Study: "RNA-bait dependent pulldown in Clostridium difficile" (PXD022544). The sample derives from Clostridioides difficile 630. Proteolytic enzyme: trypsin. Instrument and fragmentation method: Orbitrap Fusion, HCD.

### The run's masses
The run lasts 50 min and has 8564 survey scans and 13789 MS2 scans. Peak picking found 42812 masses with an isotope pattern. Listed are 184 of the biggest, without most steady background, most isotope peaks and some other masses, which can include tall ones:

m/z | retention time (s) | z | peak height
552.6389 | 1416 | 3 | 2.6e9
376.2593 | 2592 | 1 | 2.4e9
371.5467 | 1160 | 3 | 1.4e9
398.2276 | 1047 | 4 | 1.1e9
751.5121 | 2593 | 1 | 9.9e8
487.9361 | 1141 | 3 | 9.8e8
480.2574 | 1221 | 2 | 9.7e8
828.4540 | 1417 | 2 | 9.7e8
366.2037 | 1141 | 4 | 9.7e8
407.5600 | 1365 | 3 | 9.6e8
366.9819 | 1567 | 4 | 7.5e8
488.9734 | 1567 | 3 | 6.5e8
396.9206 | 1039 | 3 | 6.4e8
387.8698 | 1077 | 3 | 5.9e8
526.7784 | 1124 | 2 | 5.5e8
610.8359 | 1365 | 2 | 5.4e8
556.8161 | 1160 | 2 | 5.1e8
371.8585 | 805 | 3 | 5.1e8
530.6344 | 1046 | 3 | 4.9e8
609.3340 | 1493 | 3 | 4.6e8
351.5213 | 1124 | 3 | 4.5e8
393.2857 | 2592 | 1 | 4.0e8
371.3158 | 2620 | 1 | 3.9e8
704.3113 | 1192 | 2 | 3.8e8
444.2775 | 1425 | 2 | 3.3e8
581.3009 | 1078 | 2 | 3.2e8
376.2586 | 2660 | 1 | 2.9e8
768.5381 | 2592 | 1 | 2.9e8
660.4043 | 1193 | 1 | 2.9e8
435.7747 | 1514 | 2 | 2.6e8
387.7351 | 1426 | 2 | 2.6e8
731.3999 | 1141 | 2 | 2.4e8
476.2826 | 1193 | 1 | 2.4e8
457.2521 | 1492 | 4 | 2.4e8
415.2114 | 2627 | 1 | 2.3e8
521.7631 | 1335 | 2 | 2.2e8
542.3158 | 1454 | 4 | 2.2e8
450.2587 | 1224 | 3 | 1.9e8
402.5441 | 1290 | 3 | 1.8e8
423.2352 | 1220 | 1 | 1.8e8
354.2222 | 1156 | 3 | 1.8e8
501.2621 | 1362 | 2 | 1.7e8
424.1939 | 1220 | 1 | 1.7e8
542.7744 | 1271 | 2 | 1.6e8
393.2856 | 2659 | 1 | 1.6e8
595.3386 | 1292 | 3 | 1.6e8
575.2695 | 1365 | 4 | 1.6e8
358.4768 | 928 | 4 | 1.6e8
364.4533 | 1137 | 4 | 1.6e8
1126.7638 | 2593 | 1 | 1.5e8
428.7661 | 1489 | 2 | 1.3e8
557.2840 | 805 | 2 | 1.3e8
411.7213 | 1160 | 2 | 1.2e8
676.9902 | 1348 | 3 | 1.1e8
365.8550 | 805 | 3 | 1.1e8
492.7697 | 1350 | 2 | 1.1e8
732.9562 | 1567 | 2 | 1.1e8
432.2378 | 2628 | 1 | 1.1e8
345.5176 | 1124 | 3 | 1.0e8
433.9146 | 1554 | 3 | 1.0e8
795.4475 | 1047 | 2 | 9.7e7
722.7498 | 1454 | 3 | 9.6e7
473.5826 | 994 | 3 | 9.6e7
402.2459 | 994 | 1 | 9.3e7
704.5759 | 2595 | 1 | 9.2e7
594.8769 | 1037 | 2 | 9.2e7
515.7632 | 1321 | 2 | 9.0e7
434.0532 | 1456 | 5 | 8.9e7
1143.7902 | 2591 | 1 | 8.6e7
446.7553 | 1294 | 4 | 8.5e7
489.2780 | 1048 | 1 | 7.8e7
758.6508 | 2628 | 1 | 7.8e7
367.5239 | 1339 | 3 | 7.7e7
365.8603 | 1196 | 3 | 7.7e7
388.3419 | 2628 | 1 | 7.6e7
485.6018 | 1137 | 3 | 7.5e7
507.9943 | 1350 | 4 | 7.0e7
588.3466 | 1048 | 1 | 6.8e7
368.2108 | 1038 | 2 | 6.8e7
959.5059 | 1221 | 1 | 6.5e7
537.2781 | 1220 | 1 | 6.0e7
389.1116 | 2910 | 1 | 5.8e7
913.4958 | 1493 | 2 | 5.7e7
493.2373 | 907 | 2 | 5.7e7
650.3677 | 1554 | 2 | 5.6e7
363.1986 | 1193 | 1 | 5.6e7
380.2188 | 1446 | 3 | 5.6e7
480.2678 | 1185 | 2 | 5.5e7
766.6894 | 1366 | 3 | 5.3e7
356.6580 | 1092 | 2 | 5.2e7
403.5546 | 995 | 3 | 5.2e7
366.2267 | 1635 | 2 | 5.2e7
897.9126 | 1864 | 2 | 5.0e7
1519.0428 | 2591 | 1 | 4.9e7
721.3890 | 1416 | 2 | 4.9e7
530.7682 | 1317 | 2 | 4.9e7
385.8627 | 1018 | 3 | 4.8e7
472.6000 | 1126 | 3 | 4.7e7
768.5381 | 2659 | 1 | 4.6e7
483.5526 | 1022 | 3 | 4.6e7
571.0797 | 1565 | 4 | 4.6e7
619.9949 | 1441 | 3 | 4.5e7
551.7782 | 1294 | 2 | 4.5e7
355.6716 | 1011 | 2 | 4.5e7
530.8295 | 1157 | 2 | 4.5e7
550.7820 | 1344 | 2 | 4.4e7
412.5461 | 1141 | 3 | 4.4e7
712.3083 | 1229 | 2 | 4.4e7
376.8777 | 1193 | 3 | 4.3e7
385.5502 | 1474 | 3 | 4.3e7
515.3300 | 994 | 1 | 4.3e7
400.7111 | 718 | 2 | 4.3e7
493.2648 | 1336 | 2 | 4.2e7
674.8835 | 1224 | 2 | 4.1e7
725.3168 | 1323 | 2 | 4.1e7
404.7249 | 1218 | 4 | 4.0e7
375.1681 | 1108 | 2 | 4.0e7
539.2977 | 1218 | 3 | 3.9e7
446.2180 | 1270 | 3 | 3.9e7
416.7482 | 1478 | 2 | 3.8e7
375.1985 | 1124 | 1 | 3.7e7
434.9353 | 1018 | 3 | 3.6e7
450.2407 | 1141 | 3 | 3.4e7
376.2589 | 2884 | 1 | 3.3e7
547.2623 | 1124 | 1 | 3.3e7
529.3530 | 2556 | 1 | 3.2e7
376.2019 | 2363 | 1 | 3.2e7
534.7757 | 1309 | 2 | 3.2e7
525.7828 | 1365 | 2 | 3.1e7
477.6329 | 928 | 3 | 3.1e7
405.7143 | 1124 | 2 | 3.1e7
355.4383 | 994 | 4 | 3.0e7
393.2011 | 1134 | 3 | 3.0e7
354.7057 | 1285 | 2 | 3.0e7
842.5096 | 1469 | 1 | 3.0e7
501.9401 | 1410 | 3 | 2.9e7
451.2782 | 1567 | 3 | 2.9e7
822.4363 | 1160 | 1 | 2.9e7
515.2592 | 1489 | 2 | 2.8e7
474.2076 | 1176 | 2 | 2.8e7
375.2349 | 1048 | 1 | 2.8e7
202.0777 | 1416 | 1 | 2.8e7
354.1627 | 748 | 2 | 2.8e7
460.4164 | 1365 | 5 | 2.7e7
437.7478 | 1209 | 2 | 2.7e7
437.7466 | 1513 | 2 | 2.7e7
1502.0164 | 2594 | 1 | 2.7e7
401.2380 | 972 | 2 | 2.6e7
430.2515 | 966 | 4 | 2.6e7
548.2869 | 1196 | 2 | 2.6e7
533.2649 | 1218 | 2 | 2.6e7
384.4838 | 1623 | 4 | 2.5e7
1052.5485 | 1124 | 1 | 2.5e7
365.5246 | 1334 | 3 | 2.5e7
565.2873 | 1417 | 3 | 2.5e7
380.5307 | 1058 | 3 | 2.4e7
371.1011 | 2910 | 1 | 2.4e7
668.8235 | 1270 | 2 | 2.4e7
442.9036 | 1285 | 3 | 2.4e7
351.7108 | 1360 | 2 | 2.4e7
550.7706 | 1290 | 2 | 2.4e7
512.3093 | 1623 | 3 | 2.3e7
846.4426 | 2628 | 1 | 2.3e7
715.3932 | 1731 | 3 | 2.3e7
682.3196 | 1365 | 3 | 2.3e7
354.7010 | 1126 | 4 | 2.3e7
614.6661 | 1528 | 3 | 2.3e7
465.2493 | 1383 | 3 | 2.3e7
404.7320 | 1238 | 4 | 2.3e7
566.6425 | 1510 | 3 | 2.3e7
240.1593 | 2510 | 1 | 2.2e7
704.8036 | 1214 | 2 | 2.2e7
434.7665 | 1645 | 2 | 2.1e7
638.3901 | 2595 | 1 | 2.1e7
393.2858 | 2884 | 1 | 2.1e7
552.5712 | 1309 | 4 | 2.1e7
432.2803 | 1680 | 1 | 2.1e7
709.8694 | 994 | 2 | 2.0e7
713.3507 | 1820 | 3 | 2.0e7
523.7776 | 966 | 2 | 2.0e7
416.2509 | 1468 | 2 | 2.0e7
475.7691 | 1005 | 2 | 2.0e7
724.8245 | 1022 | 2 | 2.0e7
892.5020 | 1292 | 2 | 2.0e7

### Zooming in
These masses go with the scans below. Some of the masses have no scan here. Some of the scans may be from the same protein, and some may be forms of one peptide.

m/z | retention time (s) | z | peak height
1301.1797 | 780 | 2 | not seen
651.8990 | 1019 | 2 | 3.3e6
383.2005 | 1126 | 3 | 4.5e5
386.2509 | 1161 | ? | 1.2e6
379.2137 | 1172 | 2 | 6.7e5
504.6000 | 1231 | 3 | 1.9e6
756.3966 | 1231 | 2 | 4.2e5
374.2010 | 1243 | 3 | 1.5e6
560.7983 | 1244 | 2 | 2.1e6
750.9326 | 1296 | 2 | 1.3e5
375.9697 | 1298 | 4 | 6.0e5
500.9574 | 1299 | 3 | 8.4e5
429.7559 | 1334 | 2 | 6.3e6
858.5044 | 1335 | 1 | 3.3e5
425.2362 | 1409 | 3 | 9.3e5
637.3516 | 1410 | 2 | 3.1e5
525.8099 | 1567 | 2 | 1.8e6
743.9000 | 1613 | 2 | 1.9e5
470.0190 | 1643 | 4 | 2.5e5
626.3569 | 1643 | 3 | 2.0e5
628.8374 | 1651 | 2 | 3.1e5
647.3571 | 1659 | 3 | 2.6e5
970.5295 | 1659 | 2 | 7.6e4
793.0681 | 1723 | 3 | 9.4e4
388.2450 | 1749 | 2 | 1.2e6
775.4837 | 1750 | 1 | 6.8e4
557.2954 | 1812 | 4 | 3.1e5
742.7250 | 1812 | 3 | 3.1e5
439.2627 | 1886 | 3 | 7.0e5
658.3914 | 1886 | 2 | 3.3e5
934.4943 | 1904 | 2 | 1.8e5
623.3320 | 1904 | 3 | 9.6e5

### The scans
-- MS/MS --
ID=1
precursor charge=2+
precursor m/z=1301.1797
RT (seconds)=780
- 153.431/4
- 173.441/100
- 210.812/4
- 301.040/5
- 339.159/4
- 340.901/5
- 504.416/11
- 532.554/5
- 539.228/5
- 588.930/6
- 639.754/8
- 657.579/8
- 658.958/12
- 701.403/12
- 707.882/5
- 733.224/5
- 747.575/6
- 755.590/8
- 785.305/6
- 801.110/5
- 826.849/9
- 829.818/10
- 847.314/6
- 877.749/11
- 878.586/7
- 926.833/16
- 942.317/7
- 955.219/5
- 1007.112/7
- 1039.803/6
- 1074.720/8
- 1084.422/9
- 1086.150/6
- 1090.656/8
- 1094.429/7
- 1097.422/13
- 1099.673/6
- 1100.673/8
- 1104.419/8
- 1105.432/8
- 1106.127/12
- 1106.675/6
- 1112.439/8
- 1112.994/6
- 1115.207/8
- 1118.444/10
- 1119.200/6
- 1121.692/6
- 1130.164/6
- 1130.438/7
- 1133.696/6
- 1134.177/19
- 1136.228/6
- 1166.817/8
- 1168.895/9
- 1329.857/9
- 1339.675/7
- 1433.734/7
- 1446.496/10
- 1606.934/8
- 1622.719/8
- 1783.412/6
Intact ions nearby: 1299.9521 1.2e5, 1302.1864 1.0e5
Rank 1: no confident match

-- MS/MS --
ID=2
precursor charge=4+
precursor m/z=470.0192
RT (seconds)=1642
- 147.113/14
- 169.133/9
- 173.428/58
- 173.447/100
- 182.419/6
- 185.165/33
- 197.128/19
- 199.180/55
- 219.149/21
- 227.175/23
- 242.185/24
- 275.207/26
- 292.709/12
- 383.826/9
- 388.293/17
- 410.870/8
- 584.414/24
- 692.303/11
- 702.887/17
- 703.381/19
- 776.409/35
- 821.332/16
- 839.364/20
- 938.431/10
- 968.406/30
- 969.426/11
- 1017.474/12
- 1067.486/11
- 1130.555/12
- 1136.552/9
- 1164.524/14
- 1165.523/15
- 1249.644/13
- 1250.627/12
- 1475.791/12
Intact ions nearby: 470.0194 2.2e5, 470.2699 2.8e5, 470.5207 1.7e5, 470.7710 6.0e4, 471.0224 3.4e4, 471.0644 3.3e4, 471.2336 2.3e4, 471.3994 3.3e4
Rank 1: ILVFGARDYEEPVIKK [probable, 90%]
Protein: D-2-hydroxyacid dehydrogenase (NAD(+)) (ldhA, Q5U922)
Peak identities: 147.113 -> y1, 199.180 -> a2, 227.175 -> b2, 275.207 -> y2, 292.709 -> y5^2, 388.293 -> y3, 584.414 -> y5, 702.887 -> y12^2, 776.409 -> y13^2

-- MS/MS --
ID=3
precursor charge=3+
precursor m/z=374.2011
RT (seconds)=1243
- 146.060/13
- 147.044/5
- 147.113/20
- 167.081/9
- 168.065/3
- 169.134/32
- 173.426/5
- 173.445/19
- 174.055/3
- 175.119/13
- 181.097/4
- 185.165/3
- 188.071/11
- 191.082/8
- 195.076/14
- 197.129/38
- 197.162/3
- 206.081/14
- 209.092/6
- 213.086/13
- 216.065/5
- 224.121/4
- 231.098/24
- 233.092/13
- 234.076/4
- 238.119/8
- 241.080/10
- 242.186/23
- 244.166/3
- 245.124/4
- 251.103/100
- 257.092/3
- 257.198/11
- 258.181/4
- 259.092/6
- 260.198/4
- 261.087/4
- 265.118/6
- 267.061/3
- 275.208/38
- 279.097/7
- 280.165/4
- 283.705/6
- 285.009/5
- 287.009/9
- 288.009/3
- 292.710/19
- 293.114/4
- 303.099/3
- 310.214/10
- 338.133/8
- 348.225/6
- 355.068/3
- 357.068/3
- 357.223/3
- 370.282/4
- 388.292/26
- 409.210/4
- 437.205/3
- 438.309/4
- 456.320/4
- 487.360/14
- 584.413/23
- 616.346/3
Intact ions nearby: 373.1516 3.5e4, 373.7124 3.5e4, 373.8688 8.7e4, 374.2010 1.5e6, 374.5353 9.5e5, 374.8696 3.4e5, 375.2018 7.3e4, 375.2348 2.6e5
Compared with scan 2, the neutral mass is about 756.47 Da lighter. Recurring here: scan 2's y1, y2, y3, y5 and y5^2.
Rank 1: DYEEPVIKK [secure, 99%]
Protein: D-2-hydroxyacid dehydrogenase (NAD(+)) (ldhA, Q5U922)
Peak identities: 147.113 -> y1, 251.103 -> a2, 257.198 -> y2-18, 258.181 -> y2-17, 261.087 -> b2-18, 275.208 -> y2, 279.097 -> b2, 292.710 -> y5^2, 310.214 -> int PVI, 348.225 -> y6-18^2, 370.282 -> y3-18, 388.292 -> y3, 438.309 -> int PVIK, 487.360 -> y4, 584.413 -> y5

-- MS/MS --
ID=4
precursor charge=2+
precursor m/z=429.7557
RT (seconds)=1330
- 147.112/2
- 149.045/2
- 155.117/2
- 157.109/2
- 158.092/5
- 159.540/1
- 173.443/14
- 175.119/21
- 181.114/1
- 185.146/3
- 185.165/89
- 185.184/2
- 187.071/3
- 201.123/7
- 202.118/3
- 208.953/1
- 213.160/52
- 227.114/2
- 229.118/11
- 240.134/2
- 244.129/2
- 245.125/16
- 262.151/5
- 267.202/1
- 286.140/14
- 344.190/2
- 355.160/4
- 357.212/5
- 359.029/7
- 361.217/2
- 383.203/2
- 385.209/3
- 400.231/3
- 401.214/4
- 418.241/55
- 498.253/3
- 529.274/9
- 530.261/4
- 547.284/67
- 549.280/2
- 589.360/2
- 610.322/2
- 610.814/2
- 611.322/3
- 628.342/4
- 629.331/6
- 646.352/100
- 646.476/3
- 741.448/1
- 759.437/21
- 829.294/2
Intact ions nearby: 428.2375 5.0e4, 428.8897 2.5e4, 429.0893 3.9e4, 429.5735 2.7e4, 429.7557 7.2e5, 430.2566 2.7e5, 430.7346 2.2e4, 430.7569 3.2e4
Rank 1: VLVEGVSR [secure, 99%]
Protein: Lon protease (lon, Q180E4)
Peak identities: 157.109 -> y1-18, 158.092 -> y1-17, 175.119 -> y1, 185.165 -> a2, 187.071 -> int EG, 201.123 -> int VE-28, 213.160 -> b2, 229.118 -> int VE, 244.129 -> int GVS, 245.125 -> y2-17, 262.151 -> y2, 286.140 -> int VEG, 344.190 -> y3-17, 361.217 -> y3, 385.209 -> int VEGV, 400.231 -> y4-18, 401.214 -> y4-17, 418.241 -> y4, 529.274 -> y5-18, 530.261 -> y5-17, 547.284 -> y5, 628.342 -> y6-18, 629.331 -> y6-17, 646.352 -> y6, 759.437 -> y7

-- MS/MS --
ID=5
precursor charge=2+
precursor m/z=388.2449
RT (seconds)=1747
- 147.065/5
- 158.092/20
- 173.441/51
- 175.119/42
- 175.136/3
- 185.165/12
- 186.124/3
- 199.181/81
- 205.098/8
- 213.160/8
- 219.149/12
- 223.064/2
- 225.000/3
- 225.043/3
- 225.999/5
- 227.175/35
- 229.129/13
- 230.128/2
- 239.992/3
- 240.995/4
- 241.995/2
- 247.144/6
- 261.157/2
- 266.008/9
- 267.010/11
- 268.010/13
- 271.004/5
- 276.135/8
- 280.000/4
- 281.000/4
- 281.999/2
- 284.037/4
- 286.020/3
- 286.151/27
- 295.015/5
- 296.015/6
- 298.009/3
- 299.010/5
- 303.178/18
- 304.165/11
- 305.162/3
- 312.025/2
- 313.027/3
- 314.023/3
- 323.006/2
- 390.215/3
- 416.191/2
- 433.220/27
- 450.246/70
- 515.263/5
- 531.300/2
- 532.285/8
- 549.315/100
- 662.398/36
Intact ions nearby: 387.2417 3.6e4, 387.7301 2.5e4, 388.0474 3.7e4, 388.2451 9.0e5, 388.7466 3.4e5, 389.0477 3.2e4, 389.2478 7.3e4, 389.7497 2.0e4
Rank 1: ILVFGAR [secure, 99%]
Protein: D-2-hydroxyacid dehydrogenase (NAD(+)) (ldhA, Q5U922)
Peak identities: 158.092 -> y1-17, 175.119 -> y1, 185.165 -> int LV-28, 199.181 -> a2, 205.098 -> int FG, 213.160 -> int LV, 219.149 -> int VF-28, 227.175 -> b2, 229.129 -> y2-17, 247.144 -> int VF, 276.135 -> int FGA, 286.151 -> y3-17, 303.178 -> y3, 304.165 -> int VFG, 433.220 -> y4-17, 450.246 -> y4, 532.285 -> y5-17, 549.315 -> y5, 662.398 -> y6

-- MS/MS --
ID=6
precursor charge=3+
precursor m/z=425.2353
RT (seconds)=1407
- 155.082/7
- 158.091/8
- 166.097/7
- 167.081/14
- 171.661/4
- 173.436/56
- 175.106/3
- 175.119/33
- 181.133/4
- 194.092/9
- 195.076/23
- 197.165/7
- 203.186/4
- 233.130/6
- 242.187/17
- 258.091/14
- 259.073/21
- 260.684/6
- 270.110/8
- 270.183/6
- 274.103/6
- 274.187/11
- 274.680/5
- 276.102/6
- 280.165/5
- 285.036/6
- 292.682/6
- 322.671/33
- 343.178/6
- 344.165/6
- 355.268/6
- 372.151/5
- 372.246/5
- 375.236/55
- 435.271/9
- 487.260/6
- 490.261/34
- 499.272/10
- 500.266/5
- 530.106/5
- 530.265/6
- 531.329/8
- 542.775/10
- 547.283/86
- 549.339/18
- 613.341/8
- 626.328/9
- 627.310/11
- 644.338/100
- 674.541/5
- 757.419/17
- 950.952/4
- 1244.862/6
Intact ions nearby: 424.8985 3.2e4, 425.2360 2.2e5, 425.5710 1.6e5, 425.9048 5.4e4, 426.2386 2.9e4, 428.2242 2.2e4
Rank 1: QM[+15.9949]IKLPGDTVR [secure, 99%]
Protein: Lon protease (lon, Q180E4)
Peak identities: 155.082 -> int PG, 158.091 -> y1-17, 175.119 -> y1, 242.187 -> int IK, 258.091 -> b2-18, 259.073 -> b2-17, 270.110 -> int PGD, 274.103 -> int GDT, 274.187 -> y2, 276.102 -> b2, 322.671 -> y6^2, 355.268 -> int IKL, 375.236 -> y3, 490.261 -> y4, 499.272 -> b4-18, 530.265 -> y5-17, 547.283 -> y5, 613.341 -> b5-17, 626.328 -> y6-18, 627.310 -> y6-17, 644.338 -> y6, 757.419 -> y7

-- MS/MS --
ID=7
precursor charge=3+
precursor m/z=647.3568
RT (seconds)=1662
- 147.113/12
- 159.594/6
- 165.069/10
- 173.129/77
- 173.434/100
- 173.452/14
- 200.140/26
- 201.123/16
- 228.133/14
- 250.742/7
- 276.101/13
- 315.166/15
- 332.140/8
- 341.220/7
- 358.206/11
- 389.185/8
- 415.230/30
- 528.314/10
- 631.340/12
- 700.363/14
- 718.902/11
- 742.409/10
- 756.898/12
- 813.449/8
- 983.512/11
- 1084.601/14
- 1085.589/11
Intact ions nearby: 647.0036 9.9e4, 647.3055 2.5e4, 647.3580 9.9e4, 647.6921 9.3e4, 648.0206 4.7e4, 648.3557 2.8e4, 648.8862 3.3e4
Rank 1: SINLLSNNPDKINQLEK [secure, 99%]
Protein: Riboflavin biosynthesis protein RibBA (ribBA, Q186Q4)
Peak identities: 147.113 -> y1, 173.129 -> a2, 201.123 -> b2, 315.166 -> b3, 341.220 -> int INL, 631.340 -> y5, 700.363 -> y12^2, 742.409 -> b7, 756.898 -> y13^2, 813.449 -> y14^2, 1084.601 -> y9

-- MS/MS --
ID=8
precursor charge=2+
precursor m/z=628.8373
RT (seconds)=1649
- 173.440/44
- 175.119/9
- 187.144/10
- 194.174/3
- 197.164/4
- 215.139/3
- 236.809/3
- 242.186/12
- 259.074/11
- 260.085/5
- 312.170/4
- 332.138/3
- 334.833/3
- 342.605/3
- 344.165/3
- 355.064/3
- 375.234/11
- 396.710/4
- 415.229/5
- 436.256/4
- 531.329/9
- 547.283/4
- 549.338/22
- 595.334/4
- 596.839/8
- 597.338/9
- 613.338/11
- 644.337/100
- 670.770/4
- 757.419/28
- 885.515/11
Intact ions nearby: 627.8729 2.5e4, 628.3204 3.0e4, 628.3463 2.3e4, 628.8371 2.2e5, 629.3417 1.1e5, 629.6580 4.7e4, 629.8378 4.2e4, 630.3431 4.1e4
Compared with scan 6, this peptide measures about 17.02 Da lighter. Recurring here: that scan's y1, y3, y5, y6 and y7. Shifted by that mass: scan 6's b2 to 259.074.
Rank 1: [-17.0265]-QM[+15.9949]IKLPGDTVR [secure, 99%]
Protein: Lon protease (lon, Q180E4)
Peak identities: 175.119 -> y1, 242.186 -> int IK, 259.074 -> b2, 344.165 -> a3, 375.234 -> y3, 436.256 -> b4-64, 547.283 -> y5, 549.338 -> b5-64, 596.839 -> prec-64^2, 597.338 -> prec-64^2 13C, 613.338 -> b5, 644.337 -> y6, 757.419 -> y7, 885.515 -> y8

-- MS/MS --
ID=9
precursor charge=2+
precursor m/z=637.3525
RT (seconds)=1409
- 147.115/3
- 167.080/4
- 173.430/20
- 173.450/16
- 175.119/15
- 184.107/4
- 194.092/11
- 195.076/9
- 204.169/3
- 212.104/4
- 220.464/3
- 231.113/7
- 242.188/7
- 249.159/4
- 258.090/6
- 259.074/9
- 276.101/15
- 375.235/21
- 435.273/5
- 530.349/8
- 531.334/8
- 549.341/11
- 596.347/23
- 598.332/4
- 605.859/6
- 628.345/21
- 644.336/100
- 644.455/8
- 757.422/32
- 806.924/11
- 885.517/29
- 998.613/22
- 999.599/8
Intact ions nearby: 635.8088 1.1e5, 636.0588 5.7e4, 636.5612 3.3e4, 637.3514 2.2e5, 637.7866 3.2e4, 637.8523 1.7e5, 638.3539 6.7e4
Same neutral mass as scan 6, at another charge and at about the same time. Recurring here: that scan's b2, y1, y3, y6 and y7.
Rank 1: QM[+15.9949]IKLPGDTVR [secure, 99%]
Protein: Lon protease (lon, Q180E4)
Peak identities: 175.119 -> y1, 212.104 -> b2-64, 242.188 -> int IK, 258.090 -> b2-18, 259.074 -> b2-17, 276.101 -> b2, 375.235 -> y3, 628.345 -> prec-18^2, 644.336 -> y6, 757.422 -> y7, 885.517 -> y8

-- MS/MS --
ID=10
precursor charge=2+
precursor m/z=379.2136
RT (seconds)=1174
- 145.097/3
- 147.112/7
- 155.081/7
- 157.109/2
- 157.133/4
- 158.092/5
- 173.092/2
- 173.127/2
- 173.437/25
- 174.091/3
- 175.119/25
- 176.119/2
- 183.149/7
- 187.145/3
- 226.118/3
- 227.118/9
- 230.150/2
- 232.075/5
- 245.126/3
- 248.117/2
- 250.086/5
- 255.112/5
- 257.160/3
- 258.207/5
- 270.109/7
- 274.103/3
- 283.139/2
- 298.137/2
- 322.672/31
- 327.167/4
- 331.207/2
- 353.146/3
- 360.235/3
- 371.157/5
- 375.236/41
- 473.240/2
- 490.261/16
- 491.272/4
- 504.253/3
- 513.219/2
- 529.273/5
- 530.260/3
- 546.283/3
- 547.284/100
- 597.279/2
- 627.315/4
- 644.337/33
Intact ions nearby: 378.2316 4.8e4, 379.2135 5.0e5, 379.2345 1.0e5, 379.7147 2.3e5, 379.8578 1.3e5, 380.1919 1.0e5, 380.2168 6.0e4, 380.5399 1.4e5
Compared with scan 6, the neutral mass is about 516.27 Da lighter. The peaks in common include that scan's y1, y3, y4, y5, y6 and y6^2.
Rank 1: LPGDTVR [secure, 99%]
Protein: Lon protease (lon, Q180E4)
Peak identities: 155.081 -> int PG, 157.109 -> y1-18, 158.092 -> y1-17, 175.119 -> y1, 183.149 -> a2, 257.160 -> y2-17, 270.109 -> int PGD, 274.103 -> int GDT, 322.672 -> y6^2, 371.157 -> int PGDT, 375.236 -> y3, 473.240 -> y4-17, 490.261 -> y4, 529.273 -> y5-18, 530.260 -> y5-17, 547.284 -> y5, 627.315 -> y6-17, 644.337 -> y6

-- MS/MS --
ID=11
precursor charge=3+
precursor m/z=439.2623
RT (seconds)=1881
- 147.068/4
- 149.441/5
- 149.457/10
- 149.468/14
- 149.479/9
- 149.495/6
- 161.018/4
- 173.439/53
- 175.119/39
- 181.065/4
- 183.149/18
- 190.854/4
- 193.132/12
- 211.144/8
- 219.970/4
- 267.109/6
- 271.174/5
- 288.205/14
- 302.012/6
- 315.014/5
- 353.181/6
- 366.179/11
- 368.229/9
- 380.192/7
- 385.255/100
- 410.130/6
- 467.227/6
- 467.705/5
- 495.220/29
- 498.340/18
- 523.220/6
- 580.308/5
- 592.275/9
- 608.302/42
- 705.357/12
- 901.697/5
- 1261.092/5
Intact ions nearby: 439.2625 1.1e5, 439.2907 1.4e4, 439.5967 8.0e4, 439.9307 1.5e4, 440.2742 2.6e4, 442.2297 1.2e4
Rank 1: IDHELPLIPLR [secure, 99%]
Protein: Lon protease (lon, Q180E4)
Peak identities: 175.119 -> y1, 183.149 -> int LP-28, 193.132 -> y3^2, 211.144 -> int LP, 267.109 -> int HE, 271.174 -> y2-17, 288.205 -> y2, 353.181 -> b6^2, 366.179 -> b3, 368.229 -> y3-17, 380.192 -> int HEL, 385.255 -> y3, 467.227 -> a4, 495.220 -> b4, 498.340 -> y4, 580.308 -> a5, 608.302 -> b5, 705.357 -> b6

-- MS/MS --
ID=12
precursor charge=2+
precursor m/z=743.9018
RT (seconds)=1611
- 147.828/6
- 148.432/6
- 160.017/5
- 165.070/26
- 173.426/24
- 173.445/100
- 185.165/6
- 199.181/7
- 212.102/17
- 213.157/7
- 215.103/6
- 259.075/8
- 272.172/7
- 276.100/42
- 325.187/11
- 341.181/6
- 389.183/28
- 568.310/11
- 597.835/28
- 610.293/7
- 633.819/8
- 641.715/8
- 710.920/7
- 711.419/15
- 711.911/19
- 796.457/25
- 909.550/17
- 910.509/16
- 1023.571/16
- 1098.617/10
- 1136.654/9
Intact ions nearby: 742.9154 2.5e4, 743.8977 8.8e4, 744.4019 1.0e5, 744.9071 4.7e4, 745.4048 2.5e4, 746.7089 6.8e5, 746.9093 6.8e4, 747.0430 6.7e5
Rank 1: none found

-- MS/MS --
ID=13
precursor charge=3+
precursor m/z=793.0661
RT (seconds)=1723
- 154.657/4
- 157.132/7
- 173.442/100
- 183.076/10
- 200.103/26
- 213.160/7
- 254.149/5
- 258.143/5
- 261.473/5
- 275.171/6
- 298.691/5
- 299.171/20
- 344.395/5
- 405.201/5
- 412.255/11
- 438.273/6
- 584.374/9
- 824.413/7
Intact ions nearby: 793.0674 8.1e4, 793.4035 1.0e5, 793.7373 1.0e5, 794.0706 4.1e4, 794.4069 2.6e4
Rank 1: AQVLIAPAM[+15.9949]NTNM[+15.9949]YENPIVQK [probable, 90%]
Protein: Coenzyme A biosynthesis bifunctional protein CoaBC (coaBC, Q182S7)
Peak identities: 183.076 -> b2-17, 200.103 -> b2, 258.143 -> y2-17, 275.171 -> y2, 299.171 -> b3, 412.255 -> b4, 438.273 -> int PIVQ, 584.374 -> y5

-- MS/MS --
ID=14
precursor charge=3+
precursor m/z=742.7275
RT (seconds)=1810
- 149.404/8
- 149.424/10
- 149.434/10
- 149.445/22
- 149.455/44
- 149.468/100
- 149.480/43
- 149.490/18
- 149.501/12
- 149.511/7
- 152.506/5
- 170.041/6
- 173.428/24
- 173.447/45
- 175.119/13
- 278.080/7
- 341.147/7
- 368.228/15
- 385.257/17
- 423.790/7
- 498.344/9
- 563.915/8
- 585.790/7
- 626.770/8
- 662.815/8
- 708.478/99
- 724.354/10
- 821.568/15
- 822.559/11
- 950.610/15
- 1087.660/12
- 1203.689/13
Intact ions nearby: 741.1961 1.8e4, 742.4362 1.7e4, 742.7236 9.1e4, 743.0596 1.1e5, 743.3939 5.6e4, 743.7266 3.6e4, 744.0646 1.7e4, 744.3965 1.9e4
Relative to scan 11, this peptide measures about 910.40 Da heavier. Shared peaks include scan 11's y1, y3 and y4.
Rank 1: M[+15.9949]EQNYTKIDHELPLIPLR [probable, 90%]
Protein: Lon protease (lon, Q180E4)
Peak identities: 175.119 -> y1, 341.147 -> b3-64, 368.228 -> y3-17, 385.257 -> y3, 498.344 -> y4, 708.478 -> y6, 821.568 -> y7, 950.610 -> y8, 1087.660 -> y9

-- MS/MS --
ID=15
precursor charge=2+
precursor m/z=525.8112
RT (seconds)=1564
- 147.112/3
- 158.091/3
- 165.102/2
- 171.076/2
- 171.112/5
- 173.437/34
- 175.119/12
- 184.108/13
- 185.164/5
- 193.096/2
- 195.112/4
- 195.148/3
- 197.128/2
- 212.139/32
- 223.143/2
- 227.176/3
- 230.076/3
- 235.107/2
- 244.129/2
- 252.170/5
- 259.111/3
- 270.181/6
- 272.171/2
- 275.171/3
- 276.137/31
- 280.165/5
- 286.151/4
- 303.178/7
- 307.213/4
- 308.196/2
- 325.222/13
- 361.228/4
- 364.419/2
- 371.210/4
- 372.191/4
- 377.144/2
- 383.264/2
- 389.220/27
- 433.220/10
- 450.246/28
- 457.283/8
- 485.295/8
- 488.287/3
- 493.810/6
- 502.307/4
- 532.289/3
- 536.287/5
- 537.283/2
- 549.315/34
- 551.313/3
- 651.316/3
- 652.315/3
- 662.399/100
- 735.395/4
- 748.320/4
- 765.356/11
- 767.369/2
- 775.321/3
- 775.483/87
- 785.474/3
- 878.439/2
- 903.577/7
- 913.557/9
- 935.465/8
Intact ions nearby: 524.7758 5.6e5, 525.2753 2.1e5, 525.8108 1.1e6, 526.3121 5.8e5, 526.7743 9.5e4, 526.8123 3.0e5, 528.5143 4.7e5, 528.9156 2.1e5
Relative to scan 5, this peptide measures about 275.13 Da heavier. Shared peaks include scan 5's y1, y3, y4, y5 and y6. Moved by the same mass: scan 5's b2 to 502.307 (b4 here).
Rank 1: M[+15.9949]KILVFGAR [secure, 99%]
Protein: D-2-hydroxyacid dehydrogenase (NAD(+)) (ldhA, Q5U922)
Peak identities: 158.091 -> y1-17, 175.119 -> y1, 212.139 -> b2-64, 227.176 -> int IL, 259.111 -> b2-17, 276.137 -> b2, 286.151 -> y3-17, 303.178 -> y3, 325.222 -> b3-64, 361.228 -> a3, 371.210 -> b3-18, 372.191 -> b3-17, 389.220 -> b3, 433.220 -> y4-17, 450.246 -> y4, 493.810 -> prec-64^2, 502.307 -> b4, 532.289 -> y5-17, 549.315 -> y5, 662.399 -> y6, 775.483 -> y7, 903.577 -> y8

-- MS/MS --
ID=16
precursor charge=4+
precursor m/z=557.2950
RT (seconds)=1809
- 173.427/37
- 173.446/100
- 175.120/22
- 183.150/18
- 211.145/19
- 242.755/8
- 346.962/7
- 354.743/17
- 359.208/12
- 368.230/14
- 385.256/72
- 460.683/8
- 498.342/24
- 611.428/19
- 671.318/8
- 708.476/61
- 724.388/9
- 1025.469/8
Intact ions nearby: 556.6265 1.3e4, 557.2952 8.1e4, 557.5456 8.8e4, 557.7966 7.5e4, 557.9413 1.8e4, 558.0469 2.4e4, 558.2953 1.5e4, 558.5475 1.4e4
Same neutral mass as scan 14, in a different charge state and at about the same time. Recurring here: that scan's y1, y3, y4 and y6.
Rank 1: M[+15.9949]EQNYTKIDHELPLIPLR [probable, 90%]
Protein: Lon protease (lon, Q180E4)
Peak identities: 175.120 -> y1, 183.150 -> int LP-28, 211.145 -> int LP, 354.743 -> y6^2, 368.230 -> y3-17, 385.256 -> y3, 498.342 -> y4, 611.428 -> y5, 708.476 -> y6

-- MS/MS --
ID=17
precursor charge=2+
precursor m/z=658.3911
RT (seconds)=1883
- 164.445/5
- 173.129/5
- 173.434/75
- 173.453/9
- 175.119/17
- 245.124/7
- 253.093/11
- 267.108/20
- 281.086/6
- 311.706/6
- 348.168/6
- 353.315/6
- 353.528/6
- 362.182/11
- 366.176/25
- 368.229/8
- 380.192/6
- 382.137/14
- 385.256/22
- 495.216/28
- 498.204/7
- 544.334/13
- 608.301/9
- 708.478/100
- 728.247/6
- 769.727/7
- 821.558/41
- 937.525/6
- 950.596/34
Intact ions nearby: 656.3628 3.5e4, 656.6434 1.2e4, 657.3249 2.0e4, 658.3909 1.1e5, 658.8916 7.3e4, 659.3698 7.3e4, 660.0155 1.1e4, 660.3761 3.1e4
Same neutral mass as scan 11, at another charge and at about the same time. Shared peaks include that scan's b3, b4, b5, y1 and y3.
Rank 1: IDHELPLIPLR [secure, 99%]
Protein: Lon protease (lon, Q180E4)
Peak identities: 175.119 -> y1, 253.093 -> int DH, 267.108 -> int HE, 348.168 -> b3-18, 362.182 -> int HEL-18, 366.176 -> b3, 368.229 -> y3-17, 380.192 -> int HEL, 382.137 -> int DHE, 385.256 -> y3, 495.216 -> b4, 544.334 -> y9^2, 608.301 -> b5, 708.478 -> y6, 821.558 -> y7, 950.596 -> y8

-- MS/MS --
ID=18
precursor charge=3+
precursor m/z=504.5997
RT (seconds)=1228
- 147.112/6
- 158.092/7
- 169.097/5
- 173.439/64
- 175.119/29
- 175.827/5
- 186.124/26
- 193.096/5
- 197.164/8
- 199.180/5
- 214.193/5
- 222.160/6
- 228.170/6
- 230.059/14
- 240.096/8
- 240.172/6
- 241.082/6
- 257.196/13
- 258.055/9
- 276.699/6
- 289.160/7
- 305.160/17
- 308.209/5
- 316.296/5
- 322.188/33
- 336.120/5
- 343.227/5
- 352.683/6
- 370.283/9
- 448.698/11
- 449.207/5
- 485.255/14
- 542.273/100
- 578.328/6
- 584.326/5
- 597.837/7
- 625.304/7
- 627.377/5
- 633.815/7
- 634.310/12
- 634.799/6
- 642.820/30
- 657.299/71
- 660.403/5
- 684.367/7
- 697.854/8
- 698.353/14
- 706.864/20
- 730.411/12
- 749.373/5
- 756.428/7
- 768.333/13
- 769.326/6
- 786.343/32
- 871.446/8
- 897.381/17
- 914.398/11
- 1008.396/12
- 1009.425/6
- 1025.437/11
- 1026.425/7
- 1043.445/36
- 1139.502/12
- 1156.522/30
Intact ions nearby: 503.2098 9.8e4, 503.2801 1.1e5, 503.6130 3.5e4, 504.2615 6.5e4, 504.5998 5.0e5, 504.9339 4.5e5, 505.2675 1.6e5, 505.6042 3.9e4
Rank 1: VKKIEQEDGYFR [secure, 99%]
Protein: Lon protease (lon, Q180E4)
Peak identities: 158.092 -> y1-17, 175.119 -> y1, 228.170 -> b2, 257.196 -> int KK, 305.160 -> y2-17, 322.188 -> y2, 336.120 -> int DGY, 370.283 -> int KKI, 448.698 -> y7-18^2, 485.255 -> y3, 542.273 -> y4, 633.815 -> y10-18^2, 642.820 -> y10^2, 657.299 -> y5, 697.854 -> y11-18^2, 698.353 -> y11-17^2, 706.864 -> y11^2, 768.333 -> y6-18, 786.343 -> y6, 897.381 -> y7-17, 914.398 -> y7, 1025.437 -> y8-18, 1026.425 -> y8-17, 1043.445 -> y8, 1139.502 -> y9-17, 1156.522 -> y9

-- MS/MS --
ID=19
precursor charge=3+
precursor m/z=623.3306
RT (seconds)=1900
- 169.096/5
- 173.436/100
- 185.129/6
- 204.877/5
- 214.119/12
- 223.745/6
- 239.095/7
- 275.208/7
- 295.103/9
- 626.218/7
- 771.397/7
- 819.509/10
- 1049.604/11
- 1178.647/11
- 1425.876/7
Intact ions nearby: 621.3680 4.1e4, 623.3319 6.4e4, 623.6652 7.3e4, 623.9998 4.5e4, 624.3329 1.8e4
Rank 1: AAALDTFETEGLFLNKK [probable, 90%]
Protein: D-2-hydroxyacid dehydrogenase (NAD(+)) (ldhA, Q5U922)
Peak identities: 214.119 -> b3, 275.208 -> y2, 771.397 -> y13^2, 819.509 -> y7, 1049.604 -> y9, 1178.647 -> y10

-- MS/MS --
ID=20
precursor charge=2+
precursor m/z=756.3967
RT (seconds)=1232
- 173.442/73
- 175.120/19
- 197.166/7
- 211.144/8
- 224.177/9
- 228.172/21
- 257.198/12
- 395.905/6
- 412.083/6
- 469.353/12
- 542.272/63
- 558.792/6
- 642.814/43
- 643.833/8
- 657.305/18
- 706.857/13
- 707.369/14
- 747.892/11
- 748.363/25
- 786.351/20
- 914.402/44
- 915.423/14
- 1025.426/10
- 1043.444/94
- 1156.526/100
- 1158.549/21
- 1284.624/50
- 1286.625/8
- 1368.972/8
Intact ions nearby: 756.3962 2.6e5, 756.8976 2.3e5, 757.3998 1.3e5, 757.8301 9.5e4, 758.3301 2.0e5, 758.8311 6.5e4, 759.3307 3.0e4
Same neutral mass as scan 18, in a different charge state and at about the same time. Shared peaks include that scan's y4, y5, y6, y7, y8, y9, y10^2 and y11^2.
Rank 1: VKKIEQEDGYFR [secure, 99%]
Protein: Lon protease (lon, Q180E4)
Peak identities: 175.120 -> y1, 211.144 -> b2-17, 228.172 -> b2, 257.198 -> int KK, 469.353 -> b4, 542.272 -> y4, 642.814 -> y10^2, 657.305 -> y5, 706.857 -> y11^2, 747.892 -> prec-17^2, 786.351 -> y6, 914.402 -> y7, 1025.426 -> y8-18, 1043.444 -> y8, 1156.526 -> y9, 1284.624 -> y10

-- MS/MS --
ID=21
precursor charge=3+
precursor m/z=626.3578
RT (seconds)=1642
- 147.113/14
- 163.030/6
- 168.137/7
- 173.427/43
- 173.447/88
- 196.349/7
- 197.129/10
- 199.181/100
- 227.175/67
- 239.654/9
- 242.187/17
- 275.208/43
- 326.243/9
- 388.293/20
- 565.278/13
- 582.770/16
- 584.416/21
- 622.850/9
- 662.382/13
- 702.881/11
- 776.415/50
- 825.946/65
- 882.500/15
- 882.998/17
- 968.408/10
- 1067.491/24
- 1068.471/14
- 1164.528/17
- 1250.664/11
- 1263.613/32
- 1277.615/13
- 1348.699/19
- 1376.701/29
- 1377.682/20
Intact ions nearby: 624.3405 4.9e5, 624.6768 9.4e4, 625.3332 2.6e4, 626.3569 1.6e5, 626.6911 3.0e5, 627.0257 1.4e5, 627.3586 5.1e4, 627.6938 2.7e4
The same neutral mass as scan 2, in a different charge state and at about the same time. Recurring here: scan 2's b2, y1, y2, y3, y5, y12^2 and y13^2.
Rank 1: ILVFGARDYEEPVIKK [secure, 99%]
Protein: D-2-hydroxyacid dehydrogenase (NAD(+)) (ldhA, Q5U922)
Peak identities: 147.113 -> y1, 197.129 -> int PV, 199.181 -> a2, 227.175 -> b2, 242.187 -> int IK, 275.208 -> y2, 326.243 -> b3, 388.293 -> y3, 584.416 -> y5, 702.881 -> y12^2, 776.415 -> y13^2, 825.946 -> y14^2

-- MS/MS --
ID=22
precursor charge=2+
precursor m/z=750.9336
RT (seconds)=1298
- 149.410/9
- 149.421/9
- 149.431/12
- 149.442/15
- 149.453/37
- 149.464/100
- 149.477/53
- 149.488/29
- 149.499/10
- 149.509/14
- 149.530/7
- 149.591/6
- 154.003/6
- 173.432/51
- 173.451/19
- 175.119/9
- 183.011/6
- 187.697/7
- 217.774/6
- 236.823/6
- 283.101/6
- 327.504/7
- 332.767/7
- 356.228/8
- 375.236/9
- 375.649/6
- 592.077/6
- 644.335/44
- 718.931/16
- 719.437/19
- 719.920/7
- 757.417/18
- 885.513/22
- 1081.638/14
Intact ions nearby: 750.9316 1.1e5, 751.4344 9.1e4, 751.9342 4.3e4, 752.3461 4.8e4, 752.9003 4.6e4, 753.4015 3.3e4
Against scan 9, this peptide measures about 227.16 Da heavier. The peaks in common include scan 9's y1, y3, y6, y7 and y8.
Rank 1: VKQM[+15.9949]IKLPGDTVR [secure, 99%]
Protein: Lon protease (lon, Q180E4)
Peak identities: 175.119 -> y1, 356.228 -> b3, 375.236 -> y3, 644.335 -> y6, 718.931 -> prec-64^2, 719.437 -> prec-64^2 13C, 757.417 -> y7, 885.513 -> y8, 1081.638 -> y10-64

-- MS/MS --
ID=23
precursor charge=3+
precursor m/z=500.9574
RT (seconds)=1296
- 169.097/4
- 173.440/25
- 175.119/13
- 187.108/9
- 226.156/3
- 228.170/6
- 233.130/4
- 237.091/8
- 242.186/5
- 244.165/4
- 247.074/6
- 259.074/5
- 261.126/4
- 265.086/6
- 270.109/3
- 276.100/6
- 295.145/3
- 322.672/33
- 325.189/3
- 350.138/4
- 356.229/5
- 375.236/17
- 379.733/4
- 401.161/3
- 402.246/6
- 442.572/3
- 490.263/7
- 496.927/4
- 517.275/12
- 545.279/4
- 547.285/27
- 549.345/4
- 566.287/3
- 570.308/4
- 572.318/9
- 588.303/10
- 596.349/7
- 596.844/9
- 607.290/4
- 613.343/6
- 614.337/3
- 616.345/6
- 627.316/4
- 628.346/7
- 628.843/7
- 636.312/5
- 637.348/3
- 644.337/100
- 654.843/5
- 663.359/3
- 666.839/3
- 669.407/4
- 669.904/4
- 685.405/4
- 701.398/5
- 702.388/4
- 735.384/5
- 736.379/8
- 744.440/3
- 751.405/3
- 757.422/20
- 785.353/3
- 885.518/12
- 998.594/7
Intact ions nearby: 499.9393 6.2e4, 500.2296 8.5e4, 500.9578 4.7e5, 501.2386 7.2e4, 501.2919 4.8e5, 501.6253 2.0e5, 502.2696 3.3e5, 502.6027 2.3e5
The same neutral mass as scan 22, at another charge and at about the same time. The peaks in common include scan 22's b3, y1, y3, y6, y7 and y8.
Rank 1: VKQM[+15.9949]IKLPGDTVR [secure, 99%]
Protein: Lon protease (lon, Q180E4)
Peak identities: 175.119 -> y1, 228.170 -> b2, 233.130 -> int M[+15.9949]I-28, 242.186 -> int IK, 261.126 -> int M[+15.9949]I, 270.109 -> int PGD, 276.100 -> int QM[+15.9949], 322.672 -> y6^2, 356.229 -> b3, 375.236 -> y3, 490.263 -> y4, 547.285 -> y5, 614.337 -> b11^2, 616.345 -> b5, 627.316 -> y6-17, 628.346 -> y11-18^2, 628.843 -> y11-17^2, 637.348 -> y11^2, 644.337 -> y6, 701.398 -> y12^2, 744.440 -> b6, 757.422 -> y7, 885.518 -> y8, 998.594 -> y9

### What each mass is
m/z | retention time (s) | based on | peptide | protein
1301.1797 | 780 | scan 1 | not assigned | -
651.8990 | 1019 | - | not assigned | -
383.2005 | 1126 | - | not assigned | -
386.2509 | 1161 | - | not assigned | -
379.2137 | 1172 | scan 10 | LPGDTVR | lon
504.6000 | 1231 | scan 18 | VKKIEQEDGYFR | lon
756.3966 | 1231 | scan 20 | VKKIEQEDGYFR | lon
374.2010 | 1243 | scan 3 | DYEEPVIKK | ldhA
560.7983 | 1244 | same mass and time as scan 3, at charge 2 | DYEEPVIKK | ldhA
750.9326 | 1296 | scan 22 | VKQM[+15.9949]IKLPGDTVR | lon
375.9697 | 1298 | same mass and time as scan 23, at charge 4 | VKQM[+15.9949]IKLPGDTVR | lon
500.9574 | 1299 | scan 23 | VKQM[+15.9949]IKLPGDTVR | lon
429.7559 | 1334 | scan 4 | VLVEGVSR | lon
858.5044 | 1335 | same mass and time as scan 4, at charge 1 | VLVEGVSR | lon
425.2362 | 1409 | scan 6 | QM[+15.9949]IKLPGDTVR | lon
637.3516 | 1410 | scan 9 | QM[+15.9949]IKLPGDTVR | lon
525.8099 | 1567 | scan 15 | M[+15.9949]KILVFGAR | ldhA
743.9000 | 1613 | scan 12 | not assigned | -
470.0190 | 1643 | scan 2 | ILVFGARDYEEPVIKK | ldhA
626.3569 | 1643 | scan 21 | ILVFGARDYEEPVIKK | ldhA
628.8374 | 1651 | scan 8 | [-17.0265]-QM[+15.9949]IKLPGDTVR | lon
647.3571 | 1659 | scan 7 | SINLLSNNPDKINQLEK | ribBA
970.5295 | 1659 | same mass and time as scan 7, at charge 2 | SINLLSNNPDKINQLEK | ribBA
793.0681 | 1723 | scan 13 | AQVLIAPAM[+15.9949]NTNM[+15.9949]YENPIVQK | coaBC
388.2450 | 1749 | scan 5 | ILVFGAR | ldhA
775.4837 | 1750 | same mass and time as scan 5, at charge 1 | ILVFGAR | ldhA
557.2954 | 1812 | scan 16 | M[+15.9949]EQNYTKIDHELPLIPLR | lon
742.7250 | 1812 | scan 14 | M[+15.9949]EQNYTKIDHELPLIPLR | lon
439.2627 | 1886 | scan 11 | IDHELPLIPLR | lon
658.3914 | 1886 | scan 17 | IDHELPLIPLR | lon
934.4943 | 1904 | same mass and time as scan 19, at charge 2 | AAALDTFETEGLFLNKK | ldhA
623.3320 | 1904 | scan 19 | AAALDTFETEGLFLNKK | ldhA

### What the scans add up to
- Scans 2, 3, 5, 15, 19 and 21: 5 peptides of D-2-hydroxyacid dehydrogenase (NAD(+)) (ldhA, Q5U922). These scans cover residues 1-18 and 257-273 of its 332 residues.
- Scans 4, 6, 8, 9, 10, 11, 14, 16, 17, 18, 20, 22 and 23: 7 peptides of Lon protease (lon, Q180E4). These scans cover residues 1-18, 78-98 and 101-112 of its 787 residues.